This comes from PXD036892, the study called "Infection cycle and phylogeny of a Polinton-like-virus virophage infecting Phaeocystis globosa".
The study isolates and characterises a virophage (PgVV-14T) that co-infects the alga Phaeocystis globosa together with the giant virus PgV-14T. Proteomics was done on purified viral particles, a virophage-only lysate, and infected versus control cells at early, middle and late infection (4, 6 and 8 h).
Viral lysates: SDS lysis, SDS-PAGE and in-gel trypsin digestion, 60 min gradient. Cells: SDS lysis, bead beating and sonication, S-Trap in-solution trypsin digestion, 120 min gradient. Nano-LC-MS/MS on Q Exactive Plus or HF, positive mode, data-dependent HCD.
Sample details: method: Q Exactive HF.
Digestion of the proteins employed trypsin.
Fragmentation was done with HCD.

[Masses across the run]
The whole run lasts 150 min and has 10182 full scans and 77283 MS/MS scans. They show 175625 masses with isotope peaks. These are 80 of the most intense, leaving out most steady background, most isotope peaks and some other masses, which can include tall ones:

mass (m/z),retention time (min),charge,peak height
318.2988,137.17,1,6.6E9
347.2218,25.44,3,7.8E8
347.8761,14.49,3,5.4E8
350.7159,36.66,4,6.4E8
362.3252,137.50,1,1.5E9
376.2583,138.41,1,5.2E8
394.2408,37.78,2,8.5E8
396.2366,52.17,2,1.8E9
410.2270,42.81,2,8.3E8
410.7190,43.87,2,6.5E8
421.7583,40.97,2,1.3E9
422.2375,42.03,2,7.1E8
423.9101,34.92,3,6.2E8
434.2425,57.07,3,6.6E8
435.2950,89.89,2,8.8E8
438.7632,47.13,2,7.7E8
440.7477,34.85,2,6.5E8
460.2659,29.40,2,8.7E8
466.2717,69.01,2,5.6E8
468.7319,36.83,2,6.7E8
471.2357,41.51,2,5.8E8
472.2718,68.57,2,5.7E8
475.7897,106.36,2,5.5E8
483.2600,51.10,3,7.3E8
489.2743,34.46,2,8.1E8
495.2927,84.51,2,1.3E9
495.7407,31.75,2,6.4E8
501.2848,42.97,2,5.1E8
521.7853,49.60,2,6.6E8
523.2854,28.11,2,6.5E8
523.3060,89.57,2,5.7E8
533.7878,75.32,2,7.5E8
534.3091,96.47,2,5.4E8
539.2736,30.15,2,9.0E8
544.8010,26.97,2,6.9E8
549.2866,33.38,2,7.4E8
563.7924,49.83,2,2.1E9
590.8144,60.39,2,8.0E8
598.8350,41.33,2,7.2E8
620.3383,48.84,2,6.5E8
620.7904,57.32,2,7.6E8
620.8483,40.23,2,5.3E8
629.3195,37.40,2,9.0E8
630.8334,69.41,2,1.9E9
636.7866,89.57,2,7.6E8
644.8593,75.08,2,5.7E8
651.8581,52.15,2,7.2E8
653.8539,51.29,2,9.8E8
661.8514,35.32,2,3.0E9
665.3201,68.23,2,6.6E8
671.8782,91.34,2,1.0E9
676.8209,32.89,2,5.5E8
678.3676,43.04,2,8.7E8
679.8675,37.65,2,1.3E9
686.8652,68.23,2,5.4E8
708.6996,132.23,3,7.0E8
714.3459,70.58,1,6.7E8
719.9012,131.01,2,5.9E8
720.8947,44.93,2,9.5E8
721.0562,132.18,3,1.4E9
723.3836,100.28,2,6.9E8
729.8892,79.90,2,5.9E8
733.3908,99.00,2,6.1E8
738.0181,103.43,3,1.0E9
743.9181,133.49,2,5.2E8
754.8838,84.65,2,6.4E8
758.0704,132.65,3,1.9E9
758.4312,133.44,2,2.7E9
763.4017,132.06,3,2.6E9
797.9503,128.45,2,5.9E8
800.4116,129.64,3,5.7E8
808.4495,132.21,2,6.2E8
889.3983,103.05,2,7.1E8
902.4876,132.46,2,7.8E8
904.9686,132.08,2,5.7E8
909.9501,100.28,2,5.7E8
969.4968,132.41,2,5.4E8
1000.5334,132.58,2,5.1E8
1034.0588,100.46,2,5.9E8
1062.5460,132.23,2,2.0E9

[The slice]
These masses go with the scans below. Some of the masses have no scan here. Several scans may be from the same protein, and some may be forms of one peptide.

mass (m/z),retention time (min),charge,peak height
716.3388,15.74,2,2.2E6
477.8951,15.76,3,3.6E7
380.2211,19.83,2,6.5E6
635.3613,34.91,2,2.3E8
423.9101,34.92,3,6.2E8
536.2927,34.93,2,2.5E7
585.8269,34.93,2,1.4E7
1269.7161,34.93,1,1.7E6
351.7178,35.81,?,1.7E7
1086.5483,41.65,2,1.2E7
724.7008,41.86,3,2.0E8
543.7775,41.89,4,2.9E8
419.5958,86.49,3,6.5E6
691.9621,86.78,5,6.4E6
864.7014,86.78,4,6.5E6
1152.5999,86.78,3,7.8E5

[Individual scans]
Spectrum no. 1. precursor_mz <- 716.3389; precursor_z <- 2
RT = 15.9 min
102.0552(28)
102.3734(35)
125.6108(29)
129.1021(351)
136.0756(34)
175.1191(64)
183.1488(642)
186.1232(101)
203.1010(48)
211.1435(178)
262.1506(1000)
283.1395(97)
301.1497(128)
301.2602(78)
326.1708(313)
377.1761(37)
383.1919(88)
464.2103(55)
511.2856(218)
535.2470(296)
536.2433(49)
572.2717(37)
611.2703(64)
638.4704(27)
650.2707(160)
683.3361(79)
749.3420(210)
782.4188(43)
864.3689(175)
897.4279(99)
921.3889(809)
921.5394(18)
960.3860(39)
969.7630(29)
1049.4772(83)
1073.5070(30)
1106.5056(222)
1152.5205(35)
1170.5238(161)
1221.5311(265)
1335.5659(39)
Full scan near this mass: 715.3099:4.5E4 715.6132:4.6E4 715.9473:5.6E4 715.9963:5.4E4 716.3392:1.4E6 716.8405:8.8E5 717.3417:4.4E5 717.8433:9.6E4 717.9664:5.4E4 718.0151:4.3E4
Matches:
#1 PIDGKGDVDASDSR [99%]
From: ATP synthase subunit alpha, chloroplastic (atpA, R9ZVT0, Phaeocystis globosa)
What each peak is:
175.1191	y1
183.1488	a2
186.1232	int(GK)
211.1435	b2
262.1506	y2
301.1497	int(DGK)
326.1708	b3
377.1761	y3
383.1919	b4
464.2103	y4
511.2856	b5
535.2470	y5
611.2703	y12^2
650.2707	y6
683.3361	b7
749.3420	y7
864.3689	y8
897.4279	b9
921.3889	y9
1049.4772	y10
1106.5056	y11
1152.5205	b12-H2O
1170.5238	b12
1221.5311	y12

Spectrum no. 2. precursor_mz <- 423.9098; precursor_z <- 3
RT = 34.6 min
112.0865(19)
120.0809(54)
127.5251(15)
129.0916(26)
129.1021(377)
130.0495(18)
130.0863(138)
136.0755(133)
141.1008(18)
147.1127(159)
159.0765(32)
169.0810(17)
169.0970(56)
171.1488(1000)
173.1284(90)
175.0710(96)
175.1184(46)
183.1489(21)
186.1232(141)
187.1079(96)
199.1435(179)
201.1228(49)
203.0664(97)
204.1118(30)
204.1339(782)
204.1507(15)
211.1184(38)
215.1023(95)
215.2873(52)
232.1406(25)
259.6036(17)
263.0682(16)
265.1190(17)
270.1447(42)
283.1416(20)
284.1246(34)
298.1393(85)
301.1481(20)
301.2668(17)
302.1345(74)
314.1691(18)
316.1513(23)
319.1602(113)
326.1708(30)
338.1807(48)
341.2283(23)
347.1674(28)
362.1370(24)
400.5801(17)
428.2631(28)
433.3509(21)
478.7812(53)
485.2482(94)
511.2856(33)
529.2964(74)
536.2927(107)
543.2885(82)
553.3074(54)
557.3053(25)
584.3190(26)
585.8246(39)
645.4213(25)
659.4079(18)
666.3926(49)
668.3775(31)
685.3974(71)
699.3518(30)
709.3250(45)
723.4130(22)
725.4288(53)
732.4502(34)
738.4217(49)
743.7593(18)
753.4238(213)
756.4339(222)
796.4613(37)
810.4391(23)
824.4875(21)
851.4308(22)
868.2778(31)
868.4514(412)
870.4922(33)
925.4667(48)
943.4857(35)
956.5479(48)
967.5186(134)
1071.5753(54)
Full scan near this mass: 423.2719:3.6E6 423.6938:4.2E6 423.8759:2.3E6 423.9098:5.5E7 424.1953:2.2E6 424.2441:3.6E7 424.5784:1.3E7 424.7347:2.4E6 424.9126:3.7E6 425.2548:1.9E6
Matches:
#1 VVDSLARPIDGK [99%]
From: ATP synthase subunit alpha, chloroplastic (atpA, R9ZVT0, Phaeocystis globosa)
What each peak is:
112.0865	imm(R-NH3)
129.1021	y1-H2O
130.0863	y1-NH3
147.1127	y1
171.1488	a2
173.1284	int(SL-CO)
175.0710	int(DS-CO)
186.1232	y2-H2O
187.1079	y2-NH3
199.1435	b2
201.1228	int(SL)
203.0664	int(DS)
204.1339	y2
215.1023	int(VD)
298.1393	int(DSL-H2O)
301.1481	y3-H2O
302.1345	y3-NH3
314.1691	b3
316.1513	int(DSL)
319.1602	y3
326.1708	int(PID)
341.2283	int(LAR)
428.2631	int(SLAR)
478.7812	y9^2
511.2856	y5-H2O
529.2964	y5
536.2927	y10^2
553.3074	b11-H2O^2
585.8246	y11^2
668.3775	y6-NH3
685.3974	y6
723.4130	b7-H2O
738.4217	y7-H2O
756.4339	y7
956.5479	y9
1071.5753	y10

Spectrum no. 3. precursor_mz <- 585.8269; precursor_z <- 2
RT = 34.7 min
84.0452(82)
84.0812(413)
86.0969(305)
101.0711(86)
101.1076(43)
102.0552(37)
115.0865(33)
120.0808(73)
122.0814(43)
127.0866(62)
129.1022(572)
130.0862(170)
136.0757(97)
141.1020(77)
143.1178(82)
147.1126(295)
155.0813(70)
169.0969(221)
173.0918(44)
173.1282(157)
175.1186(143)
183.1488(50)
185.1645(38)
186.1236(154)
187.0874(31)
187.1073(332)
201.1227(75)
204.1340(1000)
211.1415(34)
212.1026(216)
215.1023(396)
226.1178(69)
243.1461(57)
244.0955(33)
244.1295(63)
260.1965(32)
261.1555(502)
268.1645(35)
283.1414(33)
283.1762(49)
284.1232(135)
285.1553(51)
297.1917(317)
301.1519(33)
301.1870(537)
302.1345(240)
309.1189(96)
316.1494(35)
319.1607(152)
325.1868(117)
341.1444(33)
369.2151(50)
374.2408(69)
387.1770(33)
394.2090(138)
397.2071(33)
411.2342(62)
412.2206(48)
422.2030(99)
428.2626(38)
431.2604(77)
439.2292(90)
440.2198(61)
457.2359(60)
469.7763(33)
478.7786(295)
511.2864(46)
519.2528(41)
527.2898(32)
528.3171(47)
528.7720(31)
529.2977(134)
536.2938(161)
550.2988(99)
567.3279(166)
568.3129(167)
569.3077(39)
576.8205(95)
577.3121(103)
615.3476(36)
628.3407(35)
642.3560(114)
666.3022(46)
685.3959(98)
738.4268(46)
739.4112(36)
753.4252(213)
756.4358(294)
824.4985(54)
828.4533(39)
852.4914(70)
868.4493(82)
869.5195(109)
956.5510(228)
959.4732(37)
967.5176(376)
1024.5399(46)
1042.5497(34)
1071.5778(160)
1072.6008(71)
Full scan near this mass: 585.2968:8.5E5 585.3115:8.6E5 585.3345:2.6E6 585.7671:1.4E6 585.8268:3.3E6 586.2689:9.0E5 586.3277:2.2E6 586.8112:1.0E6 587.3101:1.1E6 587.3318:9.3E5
Relative to scan 2, the neutral mass is about 99.07 Da lighter. The two peak together, so the shorter may have broken off the longer in the ion source. The peaks in common include that scan's y3, y5, y6, y7, y9, y9^2, y10 and y10^2. Moved by the same mass: that scan's b3 to 215.1023 (b2 here).
Matches:
#1 VDSLARPIDGK [99%]
From: ATP synthase subunit alpha, chloroplastic (atpA, R9ZVT0, Phaeocystis globosa)
What each peak is:
84.0812	imm(K-NH3)
86.0969	imm(L/I)
101.1076	imm(K)
129.1022	y1-H2O
130.0862	y1-NH3
147.1126	y1
173.1282	int(SL-CO)
186.1236	y2-H2O
187.1073	a2
201.1227	int(SL)
204.1340	y2
215.1023	b2
284.1232	b3-H2O
301.1519	y3-H2O
302.1345	b3
316.1494	int(DSL)
319.1607	y3
397.2071	b4-H2O
428.2626	int(SLAR)
469.7763	y9-H2O^2
478.7786	y9^2
511.2864	y5-H2O
527.2898	y10-H2O^2
529.2977	y5
536.2938	y10^2
576.8205	p-H2O^2
577.3121	p-NH3^2
642.3560	b6
685.3959	y6
738.4268	y7-H2O
739.4112	b7
756.4358	y7
824.4985	a8
852.4914	b8
869.5195	y8
956.5510	y9
967.5176	b9
1024.5399	b10
1071.5778	y10

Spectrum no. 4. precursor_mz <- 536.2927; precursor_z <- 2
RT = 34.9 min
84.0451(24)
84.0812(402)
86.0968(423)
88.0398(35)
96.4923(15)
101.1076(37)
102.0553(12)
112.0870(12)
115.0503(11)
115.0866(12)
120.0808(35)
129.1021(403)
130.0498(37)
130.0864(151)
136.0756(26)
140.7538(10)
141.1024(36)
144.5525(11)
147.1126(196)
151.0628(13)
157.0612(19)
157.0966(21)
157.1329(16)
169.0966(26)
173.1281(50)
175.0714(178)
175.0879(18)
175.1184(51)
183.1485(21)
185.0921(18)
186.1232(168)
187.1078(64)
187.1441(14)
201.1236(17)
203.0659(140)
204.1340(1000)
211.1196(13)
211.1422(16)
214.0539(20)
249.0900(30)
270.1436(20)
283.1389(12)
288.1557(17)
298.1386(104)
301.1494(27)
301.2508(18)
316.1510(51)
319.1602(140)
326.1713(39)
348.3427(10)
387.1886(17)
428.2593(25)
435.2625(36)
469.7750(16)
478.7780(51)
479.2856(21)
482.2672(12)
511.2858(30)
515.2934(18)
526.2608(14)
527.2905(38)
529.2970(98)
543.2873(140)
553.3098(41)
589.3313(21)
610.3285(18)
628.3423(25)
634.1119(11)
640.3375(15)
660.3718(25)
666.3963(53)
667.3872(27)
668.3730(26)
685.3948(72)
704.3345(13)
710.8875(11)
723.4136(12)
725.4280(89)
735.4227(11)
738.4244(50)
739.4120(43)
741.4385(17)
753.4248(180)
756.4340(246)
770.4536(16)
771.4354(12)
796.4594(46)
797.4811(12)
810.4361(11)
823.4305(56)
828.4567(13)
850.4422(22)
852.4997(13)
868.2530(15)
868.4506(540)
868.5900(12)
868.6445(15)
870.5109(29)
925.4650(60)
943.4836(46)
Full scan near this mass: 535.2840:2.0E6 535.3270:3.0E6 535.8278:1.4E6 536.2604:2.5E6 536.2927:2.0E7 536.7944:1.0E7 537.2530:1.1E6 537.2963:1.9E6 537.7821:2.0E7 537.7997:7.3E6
Relative to scan 3, the neutral mass is about 99.07 Da lighter. The two peak together, so the shorter may have broken off the longer in the ion source. Recurring here: scan 3's y1, y2, y3, y5, y6, y7 and y9^2. Shifted by that mass: that scan's b3 to 203.0659 (b2 here), b6 to 543.2873 (b5 here), b7 to 640.3375 (b6 here), b8 to 753.4248 (b7 here), b9 to 868.4506 (b8 here).
Matches:
#1 DSLARPIDGK [99%]
From: ATP synthase subunit alpha, chloroplastic (atpA, R9ZVT0, Phaeocystis globosa)
What each peak is:
84.0812	imm(K-NH3)
86.0968	imm(L/I)
88.0398	a1
101.1076	imm(K)
112.0870	imm(R-NH3)
129.1021	y1-H2O
130.0864	y1-NH3
147.1126	y1
173.1281	int(SL-CO)
175.0714	a2
183.1485	int(PI-CO)
186.1232	y2-H2O
187.1078	y2-NH3
201.1236	int(SL)
203.0659	b2
204.1340	y2
211.1422	int(PI)
288.1557	a3
298.1386	b3-H2O
301.1494	y3-H2O
316.1510	b3
319.1602	y3
326.1713	int(PID)
387.1886	b4
428.2593	int(SLAR)
435.2625	y8^2
469.7750	y9-H2O^2
478.7780	y9^2
511.2858	y5-H2O
515.2934	a5
526.2608	b5-NH3
527.2905	p-H2O^2
529.2970	y5
543.2873	b5
640.3375	b6
667.3872	y6-H2O
668.3730	y6-NH3
685.3948	y6
725.4280	a7
738.4244	y7-H2O
739.4120	y7-NH3
753.4248	b7
756.4340	y7
850.4422	b8-H2O
852.4997	y8-NH3
868.4506	b8
925.4650	b9

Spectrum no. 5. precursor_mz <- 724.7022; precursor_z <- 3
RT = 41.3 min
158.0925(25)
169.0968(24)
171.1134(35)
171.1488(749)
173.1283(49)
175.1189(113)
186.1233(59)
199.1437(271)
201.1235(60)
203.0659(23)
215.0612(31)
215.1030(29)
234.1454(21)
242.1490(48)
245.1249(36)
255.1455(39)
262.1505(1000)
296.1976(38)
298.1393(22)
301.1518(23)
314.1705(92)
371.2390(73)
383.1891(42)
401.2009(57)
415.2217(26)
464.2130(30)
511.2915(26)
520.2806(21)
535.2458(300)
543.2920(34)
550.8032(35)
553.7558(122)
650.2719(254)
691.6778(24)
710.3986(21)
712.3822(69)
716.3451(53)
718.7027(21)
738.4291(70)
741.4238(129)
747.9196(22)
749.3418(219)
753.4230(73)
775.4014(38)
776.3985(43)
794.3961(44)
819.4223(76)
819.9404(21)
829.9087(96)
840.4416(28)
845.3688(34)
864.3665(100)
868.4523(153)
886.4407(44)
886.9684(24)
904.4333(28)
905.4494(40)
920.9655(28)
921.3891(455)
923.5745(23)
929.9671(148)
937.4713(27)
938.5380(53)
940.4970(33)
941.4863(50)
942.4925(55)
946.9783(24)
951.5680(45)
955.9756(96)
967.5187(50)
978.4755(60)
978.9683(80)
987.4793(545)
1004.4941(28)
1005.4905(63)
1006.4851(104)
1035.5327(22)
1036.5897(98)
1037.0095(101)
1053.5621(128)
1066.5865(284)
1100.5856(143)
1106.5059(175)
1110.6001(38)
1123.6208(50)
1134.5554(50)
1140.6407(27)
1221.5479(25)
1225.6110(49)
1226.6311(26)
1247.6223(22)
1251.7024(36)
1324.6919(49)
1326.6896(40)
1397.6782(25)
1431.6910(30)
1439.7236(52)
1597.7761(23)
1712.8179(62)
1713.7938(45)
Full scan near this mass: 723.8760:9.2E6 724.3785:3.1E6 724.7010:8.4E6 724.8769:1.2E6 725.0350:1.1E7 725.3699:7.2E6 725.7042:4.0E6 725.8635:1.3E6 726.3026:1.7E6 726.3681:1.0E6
Relative to scan 1, the neutral mass is about 740.42 Da heavier. Recurring here: scan 1's y2, y4, y5, y6, y7, y8, y9 and y11. Moved by the same mass: that scan's b2 to 951.5680 (b9 here), b3 to 1066.5865 (b10 here), b4 to 1123.6208 (b11 here), b5 to 1251.7024 (b12 here).
Matches:
#1 VVDSLARPIDGKGDVDASDSR [99%]
From: ATP synthase subunit alpha, chloroplastic (atpA, R9ZVT0, Phaeocystis globosa)
What each peak is:
158.0925	y1-NH3
171.1488	a2
173.1283	int(SL-CO)
175.1189	y1
186.1233	int(GK)
199.1437	b2
201.1235	int(SL)
203.0659	int(DS)
215.1030	int(VD)
245.1249	y2-NH3
262.1505	y2
301.1518	int(DGK)
314.1705	b3
383.1891	b4-H2O
401.2009	b4
464.2130	y4
535.2458	y5
553.7558	y11^2
650.2719	y6
691.6778	y20^3
712.3822	b14^2
716.3451	y14^2
718.7027	p-H2O^3
741.4238	b7
749.3418	y7
794.3961	y15^2
819.4223	b16^2
829.9087	y16^2
864.3665	y8
886.4407	y17^2
920.9655	y18-H2O^2
921.3891	y9
929.9671	y18^2
946.9783	b19-H2O^2
951.5680	b9
955.9756	b19^2
978.4755	y19-H2O^2
978.9683	y19-NH3^2
987.4793	y19^2
1037.0095	y20^2
1066.5865	b10
1106.5059	y11
1123.6208	b11
1251.7024	b12

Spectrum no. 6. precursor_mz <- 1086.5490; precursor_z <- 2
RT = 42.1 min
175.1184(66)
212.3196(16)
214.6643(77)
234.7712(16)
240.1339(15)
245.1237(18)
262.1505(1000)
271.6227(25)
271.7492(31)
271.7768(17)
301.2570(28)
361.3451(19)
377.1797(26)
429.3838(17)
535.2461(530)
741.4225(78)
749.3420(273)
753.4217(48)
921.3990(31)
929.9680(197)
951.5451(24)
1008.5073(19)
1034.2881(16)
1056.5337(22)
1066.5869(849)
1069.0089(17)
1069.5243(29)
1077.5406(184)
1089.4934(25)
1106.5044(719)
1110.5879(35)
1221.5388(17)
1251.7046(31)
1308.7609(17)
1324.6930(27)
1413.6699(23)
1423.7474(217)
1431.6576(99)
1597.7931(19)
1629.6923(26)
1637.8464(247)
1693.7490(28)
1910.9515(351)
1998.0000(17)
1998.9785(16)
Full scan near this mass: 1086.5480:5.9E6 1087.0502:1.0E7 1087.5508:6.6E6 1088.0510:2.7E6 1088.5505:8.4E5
The same neutral mass as scan 5, at another charge. The peaks in common include scan 5's b12, y1, y2, y5, y7, y9, y11 and y18^2.
Matches:
#1 VVDSLARPIDGKGDVDASDSR [99%]
From: ATP synthase subunit alpha, chloroplastic (atpA, R9ZVT0, Phaeocystis globosa)
What each peak is:
175.1184	y1
245.1237	y2-NH3
262.1505	y2
377.1797	y3
535.2461	y5
741.4225	b7
749.3420	y7
921.3990	y9
929.9680	y18^2
951.5451	b9
1066.5869	b10
1077.5406	p-H2O^2
1089.4934	y11-NH3
1106.5044	y11
1221.5388	y12
1251.7046	b12
1413.6699	y14-H2O
1423.7474	b14
1431.6576	y14
1637.8464	b16
1910.9515	b19
1998.0000	b20

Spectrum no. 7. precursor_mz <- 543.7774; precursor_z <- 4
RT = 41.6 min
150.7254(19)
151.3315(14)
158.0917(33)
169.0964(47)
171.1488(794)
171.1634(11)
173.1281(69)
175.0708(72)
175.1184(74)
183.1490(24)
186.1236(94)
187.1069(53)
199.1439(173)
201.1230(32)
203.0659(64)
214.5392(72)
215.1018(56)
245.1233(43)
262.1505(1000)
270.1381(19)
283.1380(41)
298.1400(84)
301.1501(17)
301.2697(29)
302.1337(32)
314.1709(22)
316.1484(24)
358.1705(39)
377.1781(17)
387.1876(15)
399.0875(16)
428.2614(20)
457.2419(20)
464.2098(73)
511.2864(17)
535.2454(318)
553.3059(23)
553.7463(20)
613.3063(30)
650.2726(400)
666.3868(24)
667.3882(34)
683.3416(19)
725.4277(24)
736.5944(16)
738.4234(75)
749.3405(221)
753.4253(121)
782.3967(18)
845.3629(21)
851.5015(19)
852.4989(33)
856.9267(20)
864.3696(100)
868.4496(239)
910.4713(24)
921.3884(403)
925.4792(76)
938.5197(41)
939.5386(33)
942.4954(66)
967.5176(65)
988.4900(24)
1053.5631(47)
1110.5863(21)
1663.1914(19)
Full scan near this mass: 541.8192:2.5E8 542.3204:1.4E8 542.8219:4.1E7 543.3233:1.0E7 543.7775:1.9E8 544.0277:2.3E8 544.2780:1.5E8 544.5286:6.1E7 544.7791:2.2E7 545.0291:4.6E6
Same neutral mass as scan 6, at another charge and at about the same time. Recurring here: that scan's y1, y2, y3, y5, y7 and y9.
Matches:
#1 VVDSLARPIDGKGDVDASDSR [99%]
From: ATP synthase subunit alpha, chloroplastic (atpA, R9ZVT0, Phaeocystis globosa)
What each peak is:
158.0917	y1-NH3
171.1488	a2
173.1281	int(SL-CO)
175.0708	int(DS-CO)
175.1184	y1
186.1236	int(GK)
187.1069	int(VD-CO)
199.1439	b2
201.1230	int(SL)
203.0659	int(DS)
215.1018	int(VD)
245.1233	y2-NH3
262.1505	y2
298.1400	int(DSL-H2O)
301.1501	int(DGK)
302.1337	int(VDS)
314.1709	b3
316.1484	int(DSL)
358.1705	int(DGKG)
377.1781	y3
387.1876	int(DSLA)
428.2614	int(SLAR)
464.2098	y4
511.2864	int(PIDGK)
535.2454	y5
553.3059	b11-H2O^2
650.2726	y6
749.3405	y7
864.3696	y8
921.3884	y9

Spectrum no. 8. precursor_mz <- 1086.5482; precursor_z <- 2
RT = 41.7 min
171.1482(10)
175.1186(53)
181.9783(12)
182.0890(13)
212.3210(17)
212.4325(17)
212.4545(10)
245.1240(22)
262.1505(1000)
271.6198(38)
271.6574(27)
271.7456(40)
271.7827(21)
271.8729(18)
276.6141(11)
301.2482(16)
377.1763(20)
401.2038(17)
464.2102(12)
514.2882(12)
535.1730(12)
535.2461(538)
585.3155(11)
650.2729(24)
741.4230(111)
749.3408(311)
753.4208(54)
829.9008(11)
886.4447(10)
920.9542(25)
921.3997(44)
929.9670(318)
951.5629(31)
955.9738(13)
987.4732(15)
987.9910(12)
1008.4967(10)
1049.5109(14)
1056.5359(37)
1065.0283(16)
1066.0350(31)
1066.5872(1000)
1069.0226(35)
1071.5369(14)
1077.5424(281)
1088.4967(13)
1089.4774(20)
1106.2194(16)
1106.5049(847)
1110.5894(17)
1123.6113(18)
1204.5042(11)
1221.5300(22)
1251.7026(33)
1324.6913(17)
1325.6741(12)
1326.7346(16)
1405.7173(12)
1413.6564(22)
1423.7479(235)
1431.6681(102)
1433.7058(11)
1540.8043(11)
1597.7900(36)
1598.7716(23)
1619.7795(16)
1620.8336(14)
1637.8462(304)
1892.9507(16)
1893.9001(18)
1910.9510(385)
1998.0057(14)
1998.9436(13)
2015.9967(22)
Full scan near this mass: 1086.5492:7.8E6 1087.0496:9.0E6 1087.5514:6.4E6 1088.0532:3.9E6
The same neutral mass as scan 7, in a different charge state and at about the same time. The peaks in common include that scan's y1, y2, y3, y4, y5, y6, y7 and y9.
Matches:
#1 VVDSLARPIDGKGDVDASDSR [99%]
From: ATP synthase subunit alpha, chloroplastic (atpA, R9ZVT0, Phaeocystis globosa)
What each peak is:
171.1482	a2
175.1186	y1
245.1240	y2-NH3
262.1505	y2
377.1763	y3
401.2038	b4
464.2102	y4
514.2882	b5
535.2461	y5
585.3155	b6
650.2729	y6
741.4230	b7
749.3408	y7
829.9008	y16^2
886.4447	y17^2
920.9542	y18-H2O^2
921.3997	y9
929.9670	y18^2
951.5629	b9
955.9738	b19^2
987.4732	y19^2
1066.5872	b10
1077.5424	p-H2O^2
1088.4967	y11-H2O
1089.4774	y11-NH3
1106.5049	y11
1123.6113	b11
1204.5042	y12-NH3
1221.5300	y12
1251.7026	b12
1413.6564	y14-H2O
1423.7479	b14
1431.6681	y14
1620.8336	b16-NH3
1637.8462	b16
1892.9507	b19-H2O
1893.9001	b19-NH3
1910.9510	b19

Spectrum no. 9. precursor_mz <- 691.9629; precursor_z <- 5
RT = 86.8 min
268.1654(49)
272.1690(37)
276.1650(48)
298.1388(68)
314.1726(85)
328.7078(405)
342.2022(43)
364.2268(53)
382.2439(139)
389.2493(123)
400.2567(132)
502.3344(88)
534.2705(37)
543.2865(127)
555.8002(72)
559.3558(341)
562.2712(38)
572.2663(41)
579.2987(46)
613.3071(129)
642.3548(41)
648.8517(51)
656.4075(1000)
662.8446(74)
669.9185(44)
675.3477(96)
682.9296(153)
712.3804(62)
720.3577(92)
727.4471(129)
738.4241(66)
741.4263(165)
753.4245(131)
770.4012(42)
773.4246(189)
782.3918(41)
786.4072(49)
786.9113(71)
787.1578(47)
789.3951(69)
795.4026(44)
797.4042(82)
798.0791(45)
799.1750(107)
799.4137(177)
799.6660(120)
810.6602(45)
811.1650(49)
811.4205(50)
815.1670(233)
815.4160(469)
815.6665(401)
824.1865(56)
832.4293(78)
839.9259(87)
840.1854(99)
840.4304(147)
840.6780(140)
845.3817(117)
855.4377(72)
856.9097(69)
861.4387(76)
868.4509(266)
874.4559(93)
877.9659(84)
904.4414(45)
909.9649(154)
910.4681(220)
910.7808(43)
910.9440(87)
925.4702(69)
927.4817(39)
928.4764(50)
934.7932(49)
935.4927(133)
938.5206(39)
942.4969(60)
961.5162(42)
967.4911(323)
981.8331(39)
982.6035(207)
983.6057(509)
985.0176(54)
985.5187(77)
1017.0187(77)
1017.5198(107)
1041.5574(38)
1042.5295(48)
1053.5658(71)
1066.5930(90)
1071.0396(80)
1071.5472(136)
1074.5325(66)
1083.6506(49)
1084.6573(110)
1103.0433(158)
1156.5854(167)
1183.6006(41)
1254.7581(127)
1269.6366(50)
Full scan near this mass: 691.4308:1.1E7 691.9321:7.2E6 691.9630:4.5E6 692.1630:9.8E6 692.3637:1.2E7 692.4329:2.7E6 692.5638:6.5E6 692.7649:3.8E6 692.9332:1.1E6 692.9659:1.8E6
Relative to scan 5, the neutral mass is about 1283.69 Da heavier. Shared peaks include that scan's b3, b7, b10 and b14^2.
Matches:
#1 VVDSLARPIDGKGDVDASDSRLVESM(ox)APGIITR [99%]
From: ATP synthase subunit alpha, chloroplastic (atpA, R9ZVT0, Phaeocystis globosa)
What each peak is:
268.1654	int(PGI)
276.1650	y2
314.1726	b3
328.7078	y6^2
342.2022	int(LVE)
364.2268	y7^2
389.2493	y3
502.3344	y4
559.3558	y5
656.4075	y6
712.3804	b14^2
727.4471	y7
741.4263	b7
773.4246	y14^2
797.4042	y23^3
832.4293	b24^3
861.4387	b25^3
874.4559	y16^2
909.9649	y17^2
910.4681	y17^2+i
935.4927	y18-CH4SO^2
961.5162	y9
967.4911	y18^2
985.0176	y19-CH4SO^2
985.5187	y19-CH4SO^2+i
1017.0187	y19^2
1017.5198	y19^2+i
1042.5295	y20-CH4SO^2
1066.5930	b10
1071.0396	y21-CH4SO^2
1071.5472	y21-CH4SO^2+i
1074.5325	y20^2
1103.0433	y21^2

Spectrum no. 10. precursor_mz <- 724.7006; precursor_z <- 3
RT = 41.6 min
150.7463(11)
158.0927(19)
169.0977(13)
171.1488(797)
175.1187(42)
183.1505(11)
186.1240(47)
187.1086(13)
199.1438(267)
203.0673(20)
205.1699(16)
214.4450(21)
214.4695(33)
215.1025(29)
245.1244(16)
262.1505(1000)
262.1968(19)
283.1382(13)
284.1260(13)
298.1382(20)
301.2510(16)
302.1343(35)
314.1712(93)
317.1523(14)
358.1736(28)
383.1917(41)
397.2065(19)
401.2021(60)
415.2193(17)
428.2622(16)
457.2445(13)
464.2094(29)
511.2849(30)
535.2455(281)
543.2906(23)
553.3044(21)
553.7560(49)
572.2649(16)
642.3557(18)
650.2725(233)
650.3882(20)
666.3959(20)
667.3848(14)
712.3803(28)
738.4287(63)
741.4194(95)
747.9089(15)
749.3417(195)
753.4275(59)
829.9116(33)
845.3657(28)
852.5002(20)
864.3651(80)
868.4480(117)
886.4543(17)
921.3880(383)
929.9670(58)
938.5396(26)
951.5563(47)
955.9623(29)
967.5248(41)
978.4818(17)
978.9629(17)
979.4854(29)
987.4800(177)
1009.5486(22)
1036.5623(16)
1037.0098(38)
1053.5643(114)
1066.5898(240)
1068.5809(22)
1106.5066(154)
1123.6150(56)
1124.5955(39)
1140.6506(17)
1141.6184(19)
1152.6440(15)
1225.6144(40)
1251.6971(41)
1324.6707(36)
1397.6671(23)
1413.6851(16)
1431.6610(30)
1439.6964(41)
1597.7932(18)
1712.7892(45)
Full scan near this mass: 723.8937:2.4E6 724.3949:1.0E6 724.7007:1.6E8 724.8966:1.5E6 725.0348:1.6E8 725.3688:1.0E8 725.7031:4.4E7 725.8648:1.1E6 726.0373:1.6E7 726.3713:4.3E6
Same neutral mass as scan 7, in a different charge state and at about the same time. Recurring here: scan 7's y1, y2, y4, y5, y6, y7, y8 and y9.
Matches:
#1 VVDSLARPIDGKGDVDASDSR [99%]
From: ATP synthase subunit alpha, chloroplastic (atpA, R9ZVT0, Phaeocystis globosa)
What each peak is:
158.0927	y1-NH3
171.1488	a2
175.1187	y1
186.1240	int(GK)
187.1086	int(VD-CO)
199.1438	b2
203.0673	int(DS)
215.1025	int(VD)
245.1244	y2-NH3
262.1505	y2
284.1260	int(VDS-H2O)
302.1343	int(VDS)
314.1712	b3
358.1736	int(DGKG)
383.1917	b4-H2O
401.2021	b4
415.2193	int(VDSL)
428.2622	int(SLAR)
464.2094	y4
511.2849	int(PIDGK)
535.2455	y5
553.3044	b11-H2O^2
553.7560	y11^2
650.2725	y6
712.3803	b14^2
741.4194	b7
749.3417	y7
829.9116	y16^2
864.3651	y8
886.4543	y17^2
921.3880	y9
929.9670	y18^2
951.5563	b9
955.9623	b19^2
978.4818	y19-H2O^2
978.9629	y19-NH3^2
987.4800	y19^2
1037.0098	y20^2
1066.5898	b10
1106.5066	y11
1123.6150	b11
1251.6971	b12
1431.6610	y14

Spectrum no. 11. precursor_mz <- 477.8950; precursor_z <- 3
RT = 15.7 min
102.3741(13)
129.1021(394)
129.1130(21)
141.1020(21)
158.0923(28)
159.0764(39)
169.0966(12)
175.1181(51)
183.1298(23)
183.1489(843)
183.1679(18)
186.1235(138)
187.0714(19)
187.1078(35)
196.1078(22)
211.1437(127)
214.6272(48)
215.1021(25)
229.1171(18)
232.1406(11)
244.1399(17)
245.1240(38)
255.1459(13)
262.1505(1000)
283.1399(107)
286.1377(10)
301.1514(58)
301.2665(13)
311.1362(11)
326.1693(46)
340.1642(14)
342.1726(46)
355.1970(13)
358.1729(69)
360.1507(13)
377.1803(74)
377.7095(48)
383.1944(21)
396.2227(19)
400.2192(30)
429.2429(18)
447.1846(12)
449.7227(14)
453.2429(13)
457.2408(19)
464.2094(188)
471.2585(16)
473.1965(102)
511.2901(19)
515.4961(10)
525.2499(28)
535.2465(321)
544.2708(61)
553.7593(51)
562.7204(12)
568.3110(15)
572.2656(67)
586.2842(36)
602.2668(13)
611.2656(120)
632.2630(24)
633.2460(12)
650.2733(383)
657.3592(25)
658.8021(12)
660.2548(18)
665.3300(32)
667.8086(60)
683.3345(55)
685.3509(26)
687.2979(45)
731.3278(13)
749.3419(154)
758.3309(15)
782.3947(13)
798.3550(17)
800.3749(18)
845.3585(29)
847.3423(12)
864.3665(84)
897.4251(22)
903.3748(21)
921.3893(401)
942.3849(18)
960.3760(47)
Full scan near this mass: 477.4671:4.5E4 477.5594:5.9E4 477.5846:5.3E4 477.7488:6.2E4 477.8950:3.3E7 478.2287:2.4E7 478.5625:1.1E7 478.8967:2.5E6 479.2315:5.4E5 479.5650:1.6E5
The same neutral mass as scan 1, at another charge and at about the same time. Recurring here: that scan's y3, y4, y5, y6, y7, y8, y9 and y12^2.
Matches:
#1 PIDGKGDVDASDSR [99%]
From: ATP synthase subunit alpha, chloroplastic (atpA, R9ZVT0, Phaeocystis globosa)
What each peak is:
129.1130	imm(R)
158.0923	y1-NH3
159.0764	int(AS)
175.1181	y1
183.1489	a2
186.1235	int(GK)
187.0714	int(DA)
187.1078	int(DV-CO)
211.1437	b2
215.1021	int(DV)
229.1171	int(ID)
244.1399	y2-H2O
245.1240	y2-NH3
262.1505	y2
286.1377	int(IDG)
301.1514	int(DGK)
326.1693	b3
342.1726	b7^2
355.1970	a4
358.1729	int(DGKG)
360.1507	y3-NH3
377.1803	y3
383.1944	b4
400.2192	int(KGDV)
447.1846	y4-NH3
464.2094	y4
511.2901	b5
525.2499	y10^2
535.2465	y5
553.7593	y11^2
568.3110	b6
602.2668	y12-H2O^2
611.2656	y12^2
632.2630	y6-H2O
633.2460	y6-NH3
650.2733	y6
658.8021	y13-H2O^2
665.3300	b7-H2O
667.8086	y13^2
683.3345	b7
731.3278	y7-H2O
749.3419	y7
782.3947	b8
847.3423	y8-NH3
864.3665	y8
897.4251	b9
903.3748	y9-H2O
921.3893	y9

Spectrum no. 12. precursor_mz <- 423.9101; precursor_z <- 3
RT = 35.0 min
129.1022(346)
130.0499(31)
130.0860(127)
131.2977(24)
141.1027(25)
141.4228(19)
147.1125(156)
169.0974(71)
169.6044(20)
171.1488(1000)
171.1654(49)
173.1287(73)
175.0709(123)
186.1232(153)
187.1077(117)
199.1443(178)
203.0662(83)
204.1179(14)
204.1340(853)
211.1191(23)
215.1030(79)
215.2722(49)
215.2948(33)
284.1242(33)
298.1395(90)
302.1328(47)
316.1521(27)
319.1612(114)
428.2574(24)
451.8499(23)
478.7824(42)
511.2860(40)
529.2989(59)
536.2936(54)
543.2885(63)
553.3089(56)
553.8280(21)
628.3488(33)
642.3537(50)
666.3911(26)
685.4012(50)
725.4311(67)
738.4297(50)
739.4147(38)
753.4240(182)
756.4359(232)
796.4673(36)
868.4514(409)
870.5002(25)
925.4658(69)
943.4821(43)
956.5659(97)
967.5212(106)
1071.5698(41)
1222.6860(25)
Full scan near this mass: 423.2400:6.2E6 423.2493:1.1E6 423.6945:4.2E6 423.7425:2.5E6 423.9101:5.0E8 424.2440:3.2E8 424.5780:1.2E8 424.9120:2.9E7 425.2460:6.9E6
The same precursor as scan 2 and at about the same time. The peaks in common include scan 2's y3, y5, y6, y7, y9, y9^2, y10 and y10^2.
Matches:
#1 VVDSLARPIDGK [99%]
From: ATP synthase subunit alpha, chloroplastic (atpA, R9ZVT0, Phaeocystis globosa)
What each peak is:
129.1022	y1-H2O
130.0860	y1-NH3
147.1125	y1
171.1488	a2
175.0709	int(DS-CO)
186.1232	y2-H2O
187.1077	y2-NH3
199.1443	b2
203.0662	int(DS)
204.1340	y2
215.1030	int(VD)
298.1395	int(DSL-H2O)
302.1328	y3-NH3
316.1521	int(DSL)
319.1612	y3
478.7824	y9^2
511.2860	y5-H2O
529.2989	y5
536.2936	y10^2
553.3089	b11-H2O^2
685.4012	y6
738.4297	y7-H2O
739.4147	y7-NH3
756.4359	y7
956.5659	y9
1071.5698	y10

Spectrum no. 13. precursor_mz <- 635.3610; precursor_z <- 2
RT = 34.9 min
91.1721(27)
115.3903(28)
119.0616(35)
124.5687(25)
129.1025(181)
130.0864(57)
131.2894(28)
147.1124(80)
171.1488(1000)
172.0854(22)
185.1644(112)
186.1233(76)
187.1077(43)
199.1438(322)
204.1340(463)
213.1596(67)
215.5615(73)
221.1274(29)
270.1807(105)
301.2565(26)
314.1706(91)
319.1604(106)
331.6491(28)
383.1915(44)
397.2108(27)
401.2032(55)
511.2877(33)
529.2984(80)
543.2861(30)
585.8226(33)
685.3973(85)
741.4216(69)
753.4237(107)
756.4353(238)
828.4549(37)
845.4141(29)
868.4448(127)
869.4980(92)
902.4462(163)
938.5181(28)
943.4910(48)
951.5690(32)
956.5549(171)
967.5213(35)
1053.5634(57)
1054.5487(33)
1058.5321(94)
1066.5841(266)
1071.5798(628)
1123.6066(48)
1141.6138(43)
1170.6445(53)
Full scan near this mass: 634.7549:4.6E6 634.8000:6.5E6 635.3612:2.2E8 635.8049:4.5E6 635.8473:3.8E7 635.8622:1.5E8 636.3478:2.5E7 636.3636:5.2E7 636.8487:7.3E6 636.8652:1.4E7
The same neutral mass as scan 2, in a different charge state and at about the same time. The peaks in common include that scan's y2, y3, y5, y6, y7, y9, y10 and y11^2.
Matches:
#1 VVDSLARPIDGK [99%]
From: ATP synthase subunit alpha, chloroplastic (atpA, R9ZVT0, Phaeocystis globosa)
What each peak is:
129.1025	y1-H2O
130.0864	y1-NH3
147.1124	y1
171.1488	a2
186.1233	y2-H2O
187.1077	y2-NH3
199.1438	b2
204.1340	y2
314.1706	b3
319.1604	y3
383.1915	b4-H2O
401.2032	b4
511.2877	y5-H2O
529.2984	y5
585.8226	y11^2
685.3973	y6
741.4216	b7
756.4353	y7
951.5690	b9
956.5549	y9
1053.5634	y10-H2O
1054.5487	y10-NH3
1066.5841	b10
1071.5798	y10
1123.6066	b11
1170.6445	y11

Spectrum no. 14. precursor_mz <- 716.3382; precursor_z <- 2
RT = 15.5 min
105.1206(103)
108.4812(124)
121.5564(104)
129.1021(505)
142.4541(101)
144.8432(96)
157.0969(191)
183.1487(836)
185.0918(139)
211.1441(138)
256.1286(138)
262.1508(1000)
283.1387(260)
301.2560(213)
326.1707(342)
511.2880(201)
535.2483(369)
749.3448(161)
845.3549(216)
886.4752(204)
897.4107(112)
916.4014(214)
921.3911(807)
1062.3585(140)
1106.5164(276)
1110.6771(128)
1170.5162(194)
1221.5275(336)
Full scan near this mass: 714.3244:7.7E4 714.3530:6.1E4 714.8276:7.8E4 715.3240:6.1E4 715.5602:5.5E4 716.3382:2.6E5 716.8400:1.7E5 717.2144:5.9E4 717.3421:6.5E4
Same neutral mass as scan 11, in a different charge state and at about the same time. The peaks in common include scan 11's b2, b3, b5, y2, y5, y7 and y9.
Matches:
#1 PIDGKGDVDASDSR [90%]
From: ATP synthase subunit alpha, chloroplastic (atpA, R9ZVT0, Phaeocystis globosa)
What each peak is:
183.1487	a2
211.1441	b2
262.1508	y2
326.1707	b3
511.2880	b5
535.2483	y5
749.3448	y7
921.3911	y9
1106.5164	y11
1170.5162	b12
1221.5275	y12

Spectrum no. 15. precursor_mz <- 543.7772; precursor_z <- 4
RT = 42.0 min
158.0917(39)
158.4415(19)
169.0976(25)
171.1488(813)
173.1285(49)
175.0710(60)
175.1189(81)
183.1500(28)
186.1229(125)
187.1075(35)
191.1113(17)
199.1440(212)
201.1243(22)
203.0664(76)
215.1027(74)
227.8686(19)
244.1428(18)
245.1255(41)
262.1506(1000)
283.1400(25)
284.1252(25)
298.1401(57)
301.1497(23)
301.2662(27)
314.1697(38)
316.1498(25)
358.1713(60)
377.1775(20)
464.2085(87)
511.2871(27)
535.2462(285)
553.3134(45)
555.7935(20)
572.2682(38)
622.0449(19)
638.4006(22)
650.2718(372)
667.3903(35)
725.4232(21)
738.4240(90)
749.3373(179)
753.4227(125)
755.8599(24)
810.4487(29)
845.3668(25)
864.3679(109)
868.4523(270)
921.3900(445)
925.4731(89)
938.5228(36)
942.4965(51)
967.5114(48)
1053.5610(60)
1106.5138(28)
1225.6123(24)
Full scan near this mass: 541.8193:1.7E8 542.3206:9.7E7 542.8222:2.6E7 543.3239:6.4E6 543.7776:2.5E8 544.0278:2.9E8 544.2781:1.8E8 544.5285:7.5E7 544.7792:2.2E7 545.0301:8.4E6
The same neutral mass as scan 10, in a different charge state and at about the same time. The peaks in common include that scan's y2, y4, y5, y6, y7, y8, y9 and y11.
Matches:
#1 VVDSLARPIDGKGDVDASDSR [99%]
From: ATP synthase subunit alpha, chloroplastic (atpA, R9ZVT0, Phaeocystis globosa)
What each peak is:
158.0917	y1-NH3
171.1488	a2
173.1285	int(SL-CO)
175.0710	int(DS-CO)
175.1189	y1
186.1229	int(GK)
187.1075	int(VD-CO)
199.1440	b2
201.1243	int(SL)
203.0664	int(DS)
215.1027	int(VD)
244.1428	y2-H2O
245.1255	y2-NH3
262.1506	y2
298.1401	int(DSL-H2O)
301.1497	int(DGK)
314.1697	b3
316.1498	int(DSL)
358.1713	int(DGKG)
377.1775	y3
464.2085	y4
511.2871	int(PIDGK)
535.2462	y5
650.2718	y6
749.3373	y7
864.3679	y8
921.3900	y9
1106.5138	y11

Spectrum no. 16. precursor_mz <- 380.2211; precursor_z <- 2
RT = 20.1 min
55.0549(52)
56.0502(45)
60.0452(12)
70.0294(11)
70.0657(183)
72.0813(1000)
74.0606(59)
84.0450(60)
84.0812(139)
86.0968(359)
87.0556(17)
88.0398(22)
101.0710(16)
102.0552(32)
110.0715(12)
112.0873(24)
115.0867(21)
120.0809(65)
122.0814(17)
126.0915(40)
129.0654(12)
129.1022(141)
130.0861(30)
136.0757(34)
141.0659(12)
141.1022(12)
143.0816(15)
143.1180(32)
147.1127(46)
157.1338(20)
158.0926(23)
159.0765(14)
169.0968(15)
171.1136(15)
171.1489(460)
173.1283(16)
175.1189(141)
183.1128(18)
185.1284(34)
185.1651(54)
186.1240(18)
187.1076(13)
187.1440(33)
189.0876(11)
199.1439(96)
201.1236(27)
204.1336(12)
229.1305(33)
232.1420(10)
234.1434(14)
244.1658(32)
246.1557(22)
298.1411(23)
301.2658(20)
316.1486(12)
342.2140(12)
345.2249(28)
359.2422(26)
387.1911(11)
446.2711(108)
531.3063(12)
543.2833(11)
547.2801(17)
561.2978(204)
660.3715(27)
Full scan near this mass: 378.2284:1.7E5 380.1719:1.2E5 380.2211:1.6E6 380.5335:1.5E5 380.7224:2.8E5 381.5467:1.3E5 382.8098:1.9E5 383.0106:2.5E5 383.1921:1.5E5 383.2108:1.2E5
Against scan 13, this peptide measures about 510.28 Da lighter. The peaks in common include that scan's b2. Shifted by that mass: scan 13's y6 to 175.1189 (y1 here), y7 to 246.1557 (y2 here), y9 to 446.2711 (y4 here), y10 to 561.2978 (y5 here), y11 to 660.3715 (y6 here).
Matches:
#1 VVDSLAR [99%]
From: ATP synthase subunit alpha, chloroplastic (atpA, R9ZVT0, Phaeocystis globosa)
What each peak is:
60.0452	imm(S)
72.0813	imm(V)
86.0968	imm(L/I)
88.0398	imm(D)
112.0873	imm(R-NH3)
157.1338	int(LA-CO)
158.0926	y1-NH3
171.1489	a2
173.1283	int(SL-CO)
175.1189	y1
183.1128	int(SL-H2O)
185.1284	int(LA)
199.1439	b2
201.1236	int(SL)
229.1305	y2-NH3
246.1557	y2
298.1411	int(DSL-H2O)
316.1486	int(DSL)
342.2140	y3-NH3
359.2422	y3
446.2711	y4
543.2833	y5-H2O
561.2978	y5
660.3715	y6

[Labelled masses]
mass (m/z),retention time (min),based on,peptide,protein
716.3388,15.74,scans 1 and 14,PIDGKGDVDASDSR,atpA
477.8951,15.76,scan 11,PIDGKGDVDASDSR,atpA
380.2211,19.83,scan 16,VVDSLAR,atpA
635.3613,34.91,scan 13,VVDSLARPIDGK,atpA
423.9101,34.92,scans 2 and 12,VVDSLARPIDGK,atpA
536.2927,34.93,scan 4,DSLARPIDGK,atpA
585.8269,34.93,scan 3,VDSLARPIDGK,atpA
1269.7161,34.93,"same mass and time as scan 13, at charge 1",VVDSLARPIDGK,atpA
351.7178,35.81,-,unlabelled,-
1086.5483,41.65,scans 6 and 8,VVDSLARPIDGKGDVDASDSR,atpA
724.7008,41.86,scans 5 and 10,VVDSLARPIDGKGDVDASDSR,atpA
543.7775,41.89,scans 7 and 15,VVDSLARPIDGKGDVDASDSR,atpA
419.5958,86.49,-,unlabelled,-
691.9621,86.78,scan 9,VVDSLARPIDGKGDVDASDSRLVESM(ox)APGIITR,atpA
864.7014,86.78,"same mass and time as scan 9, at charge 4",VVDSLARPIDGKGDVDASDSRLVESM(ox)APGIITR,atpA
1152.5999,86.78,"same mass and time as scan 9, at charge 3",VVDSLARPIDGKGDVDASDSRLVESM(ox)APGIITR,atpA

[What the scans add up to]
- Scans 1, 2, 3, 4, 5, 6, 7, 8, 9, 10, 11, 12, 13, 14, 15 and 16: 7 peptides of ATP synthase subunit alpha, chloroplastic (atpA, R9ZVT0, Phaeocystis globosa). These scans cover residues 108-140 of its 501 residues.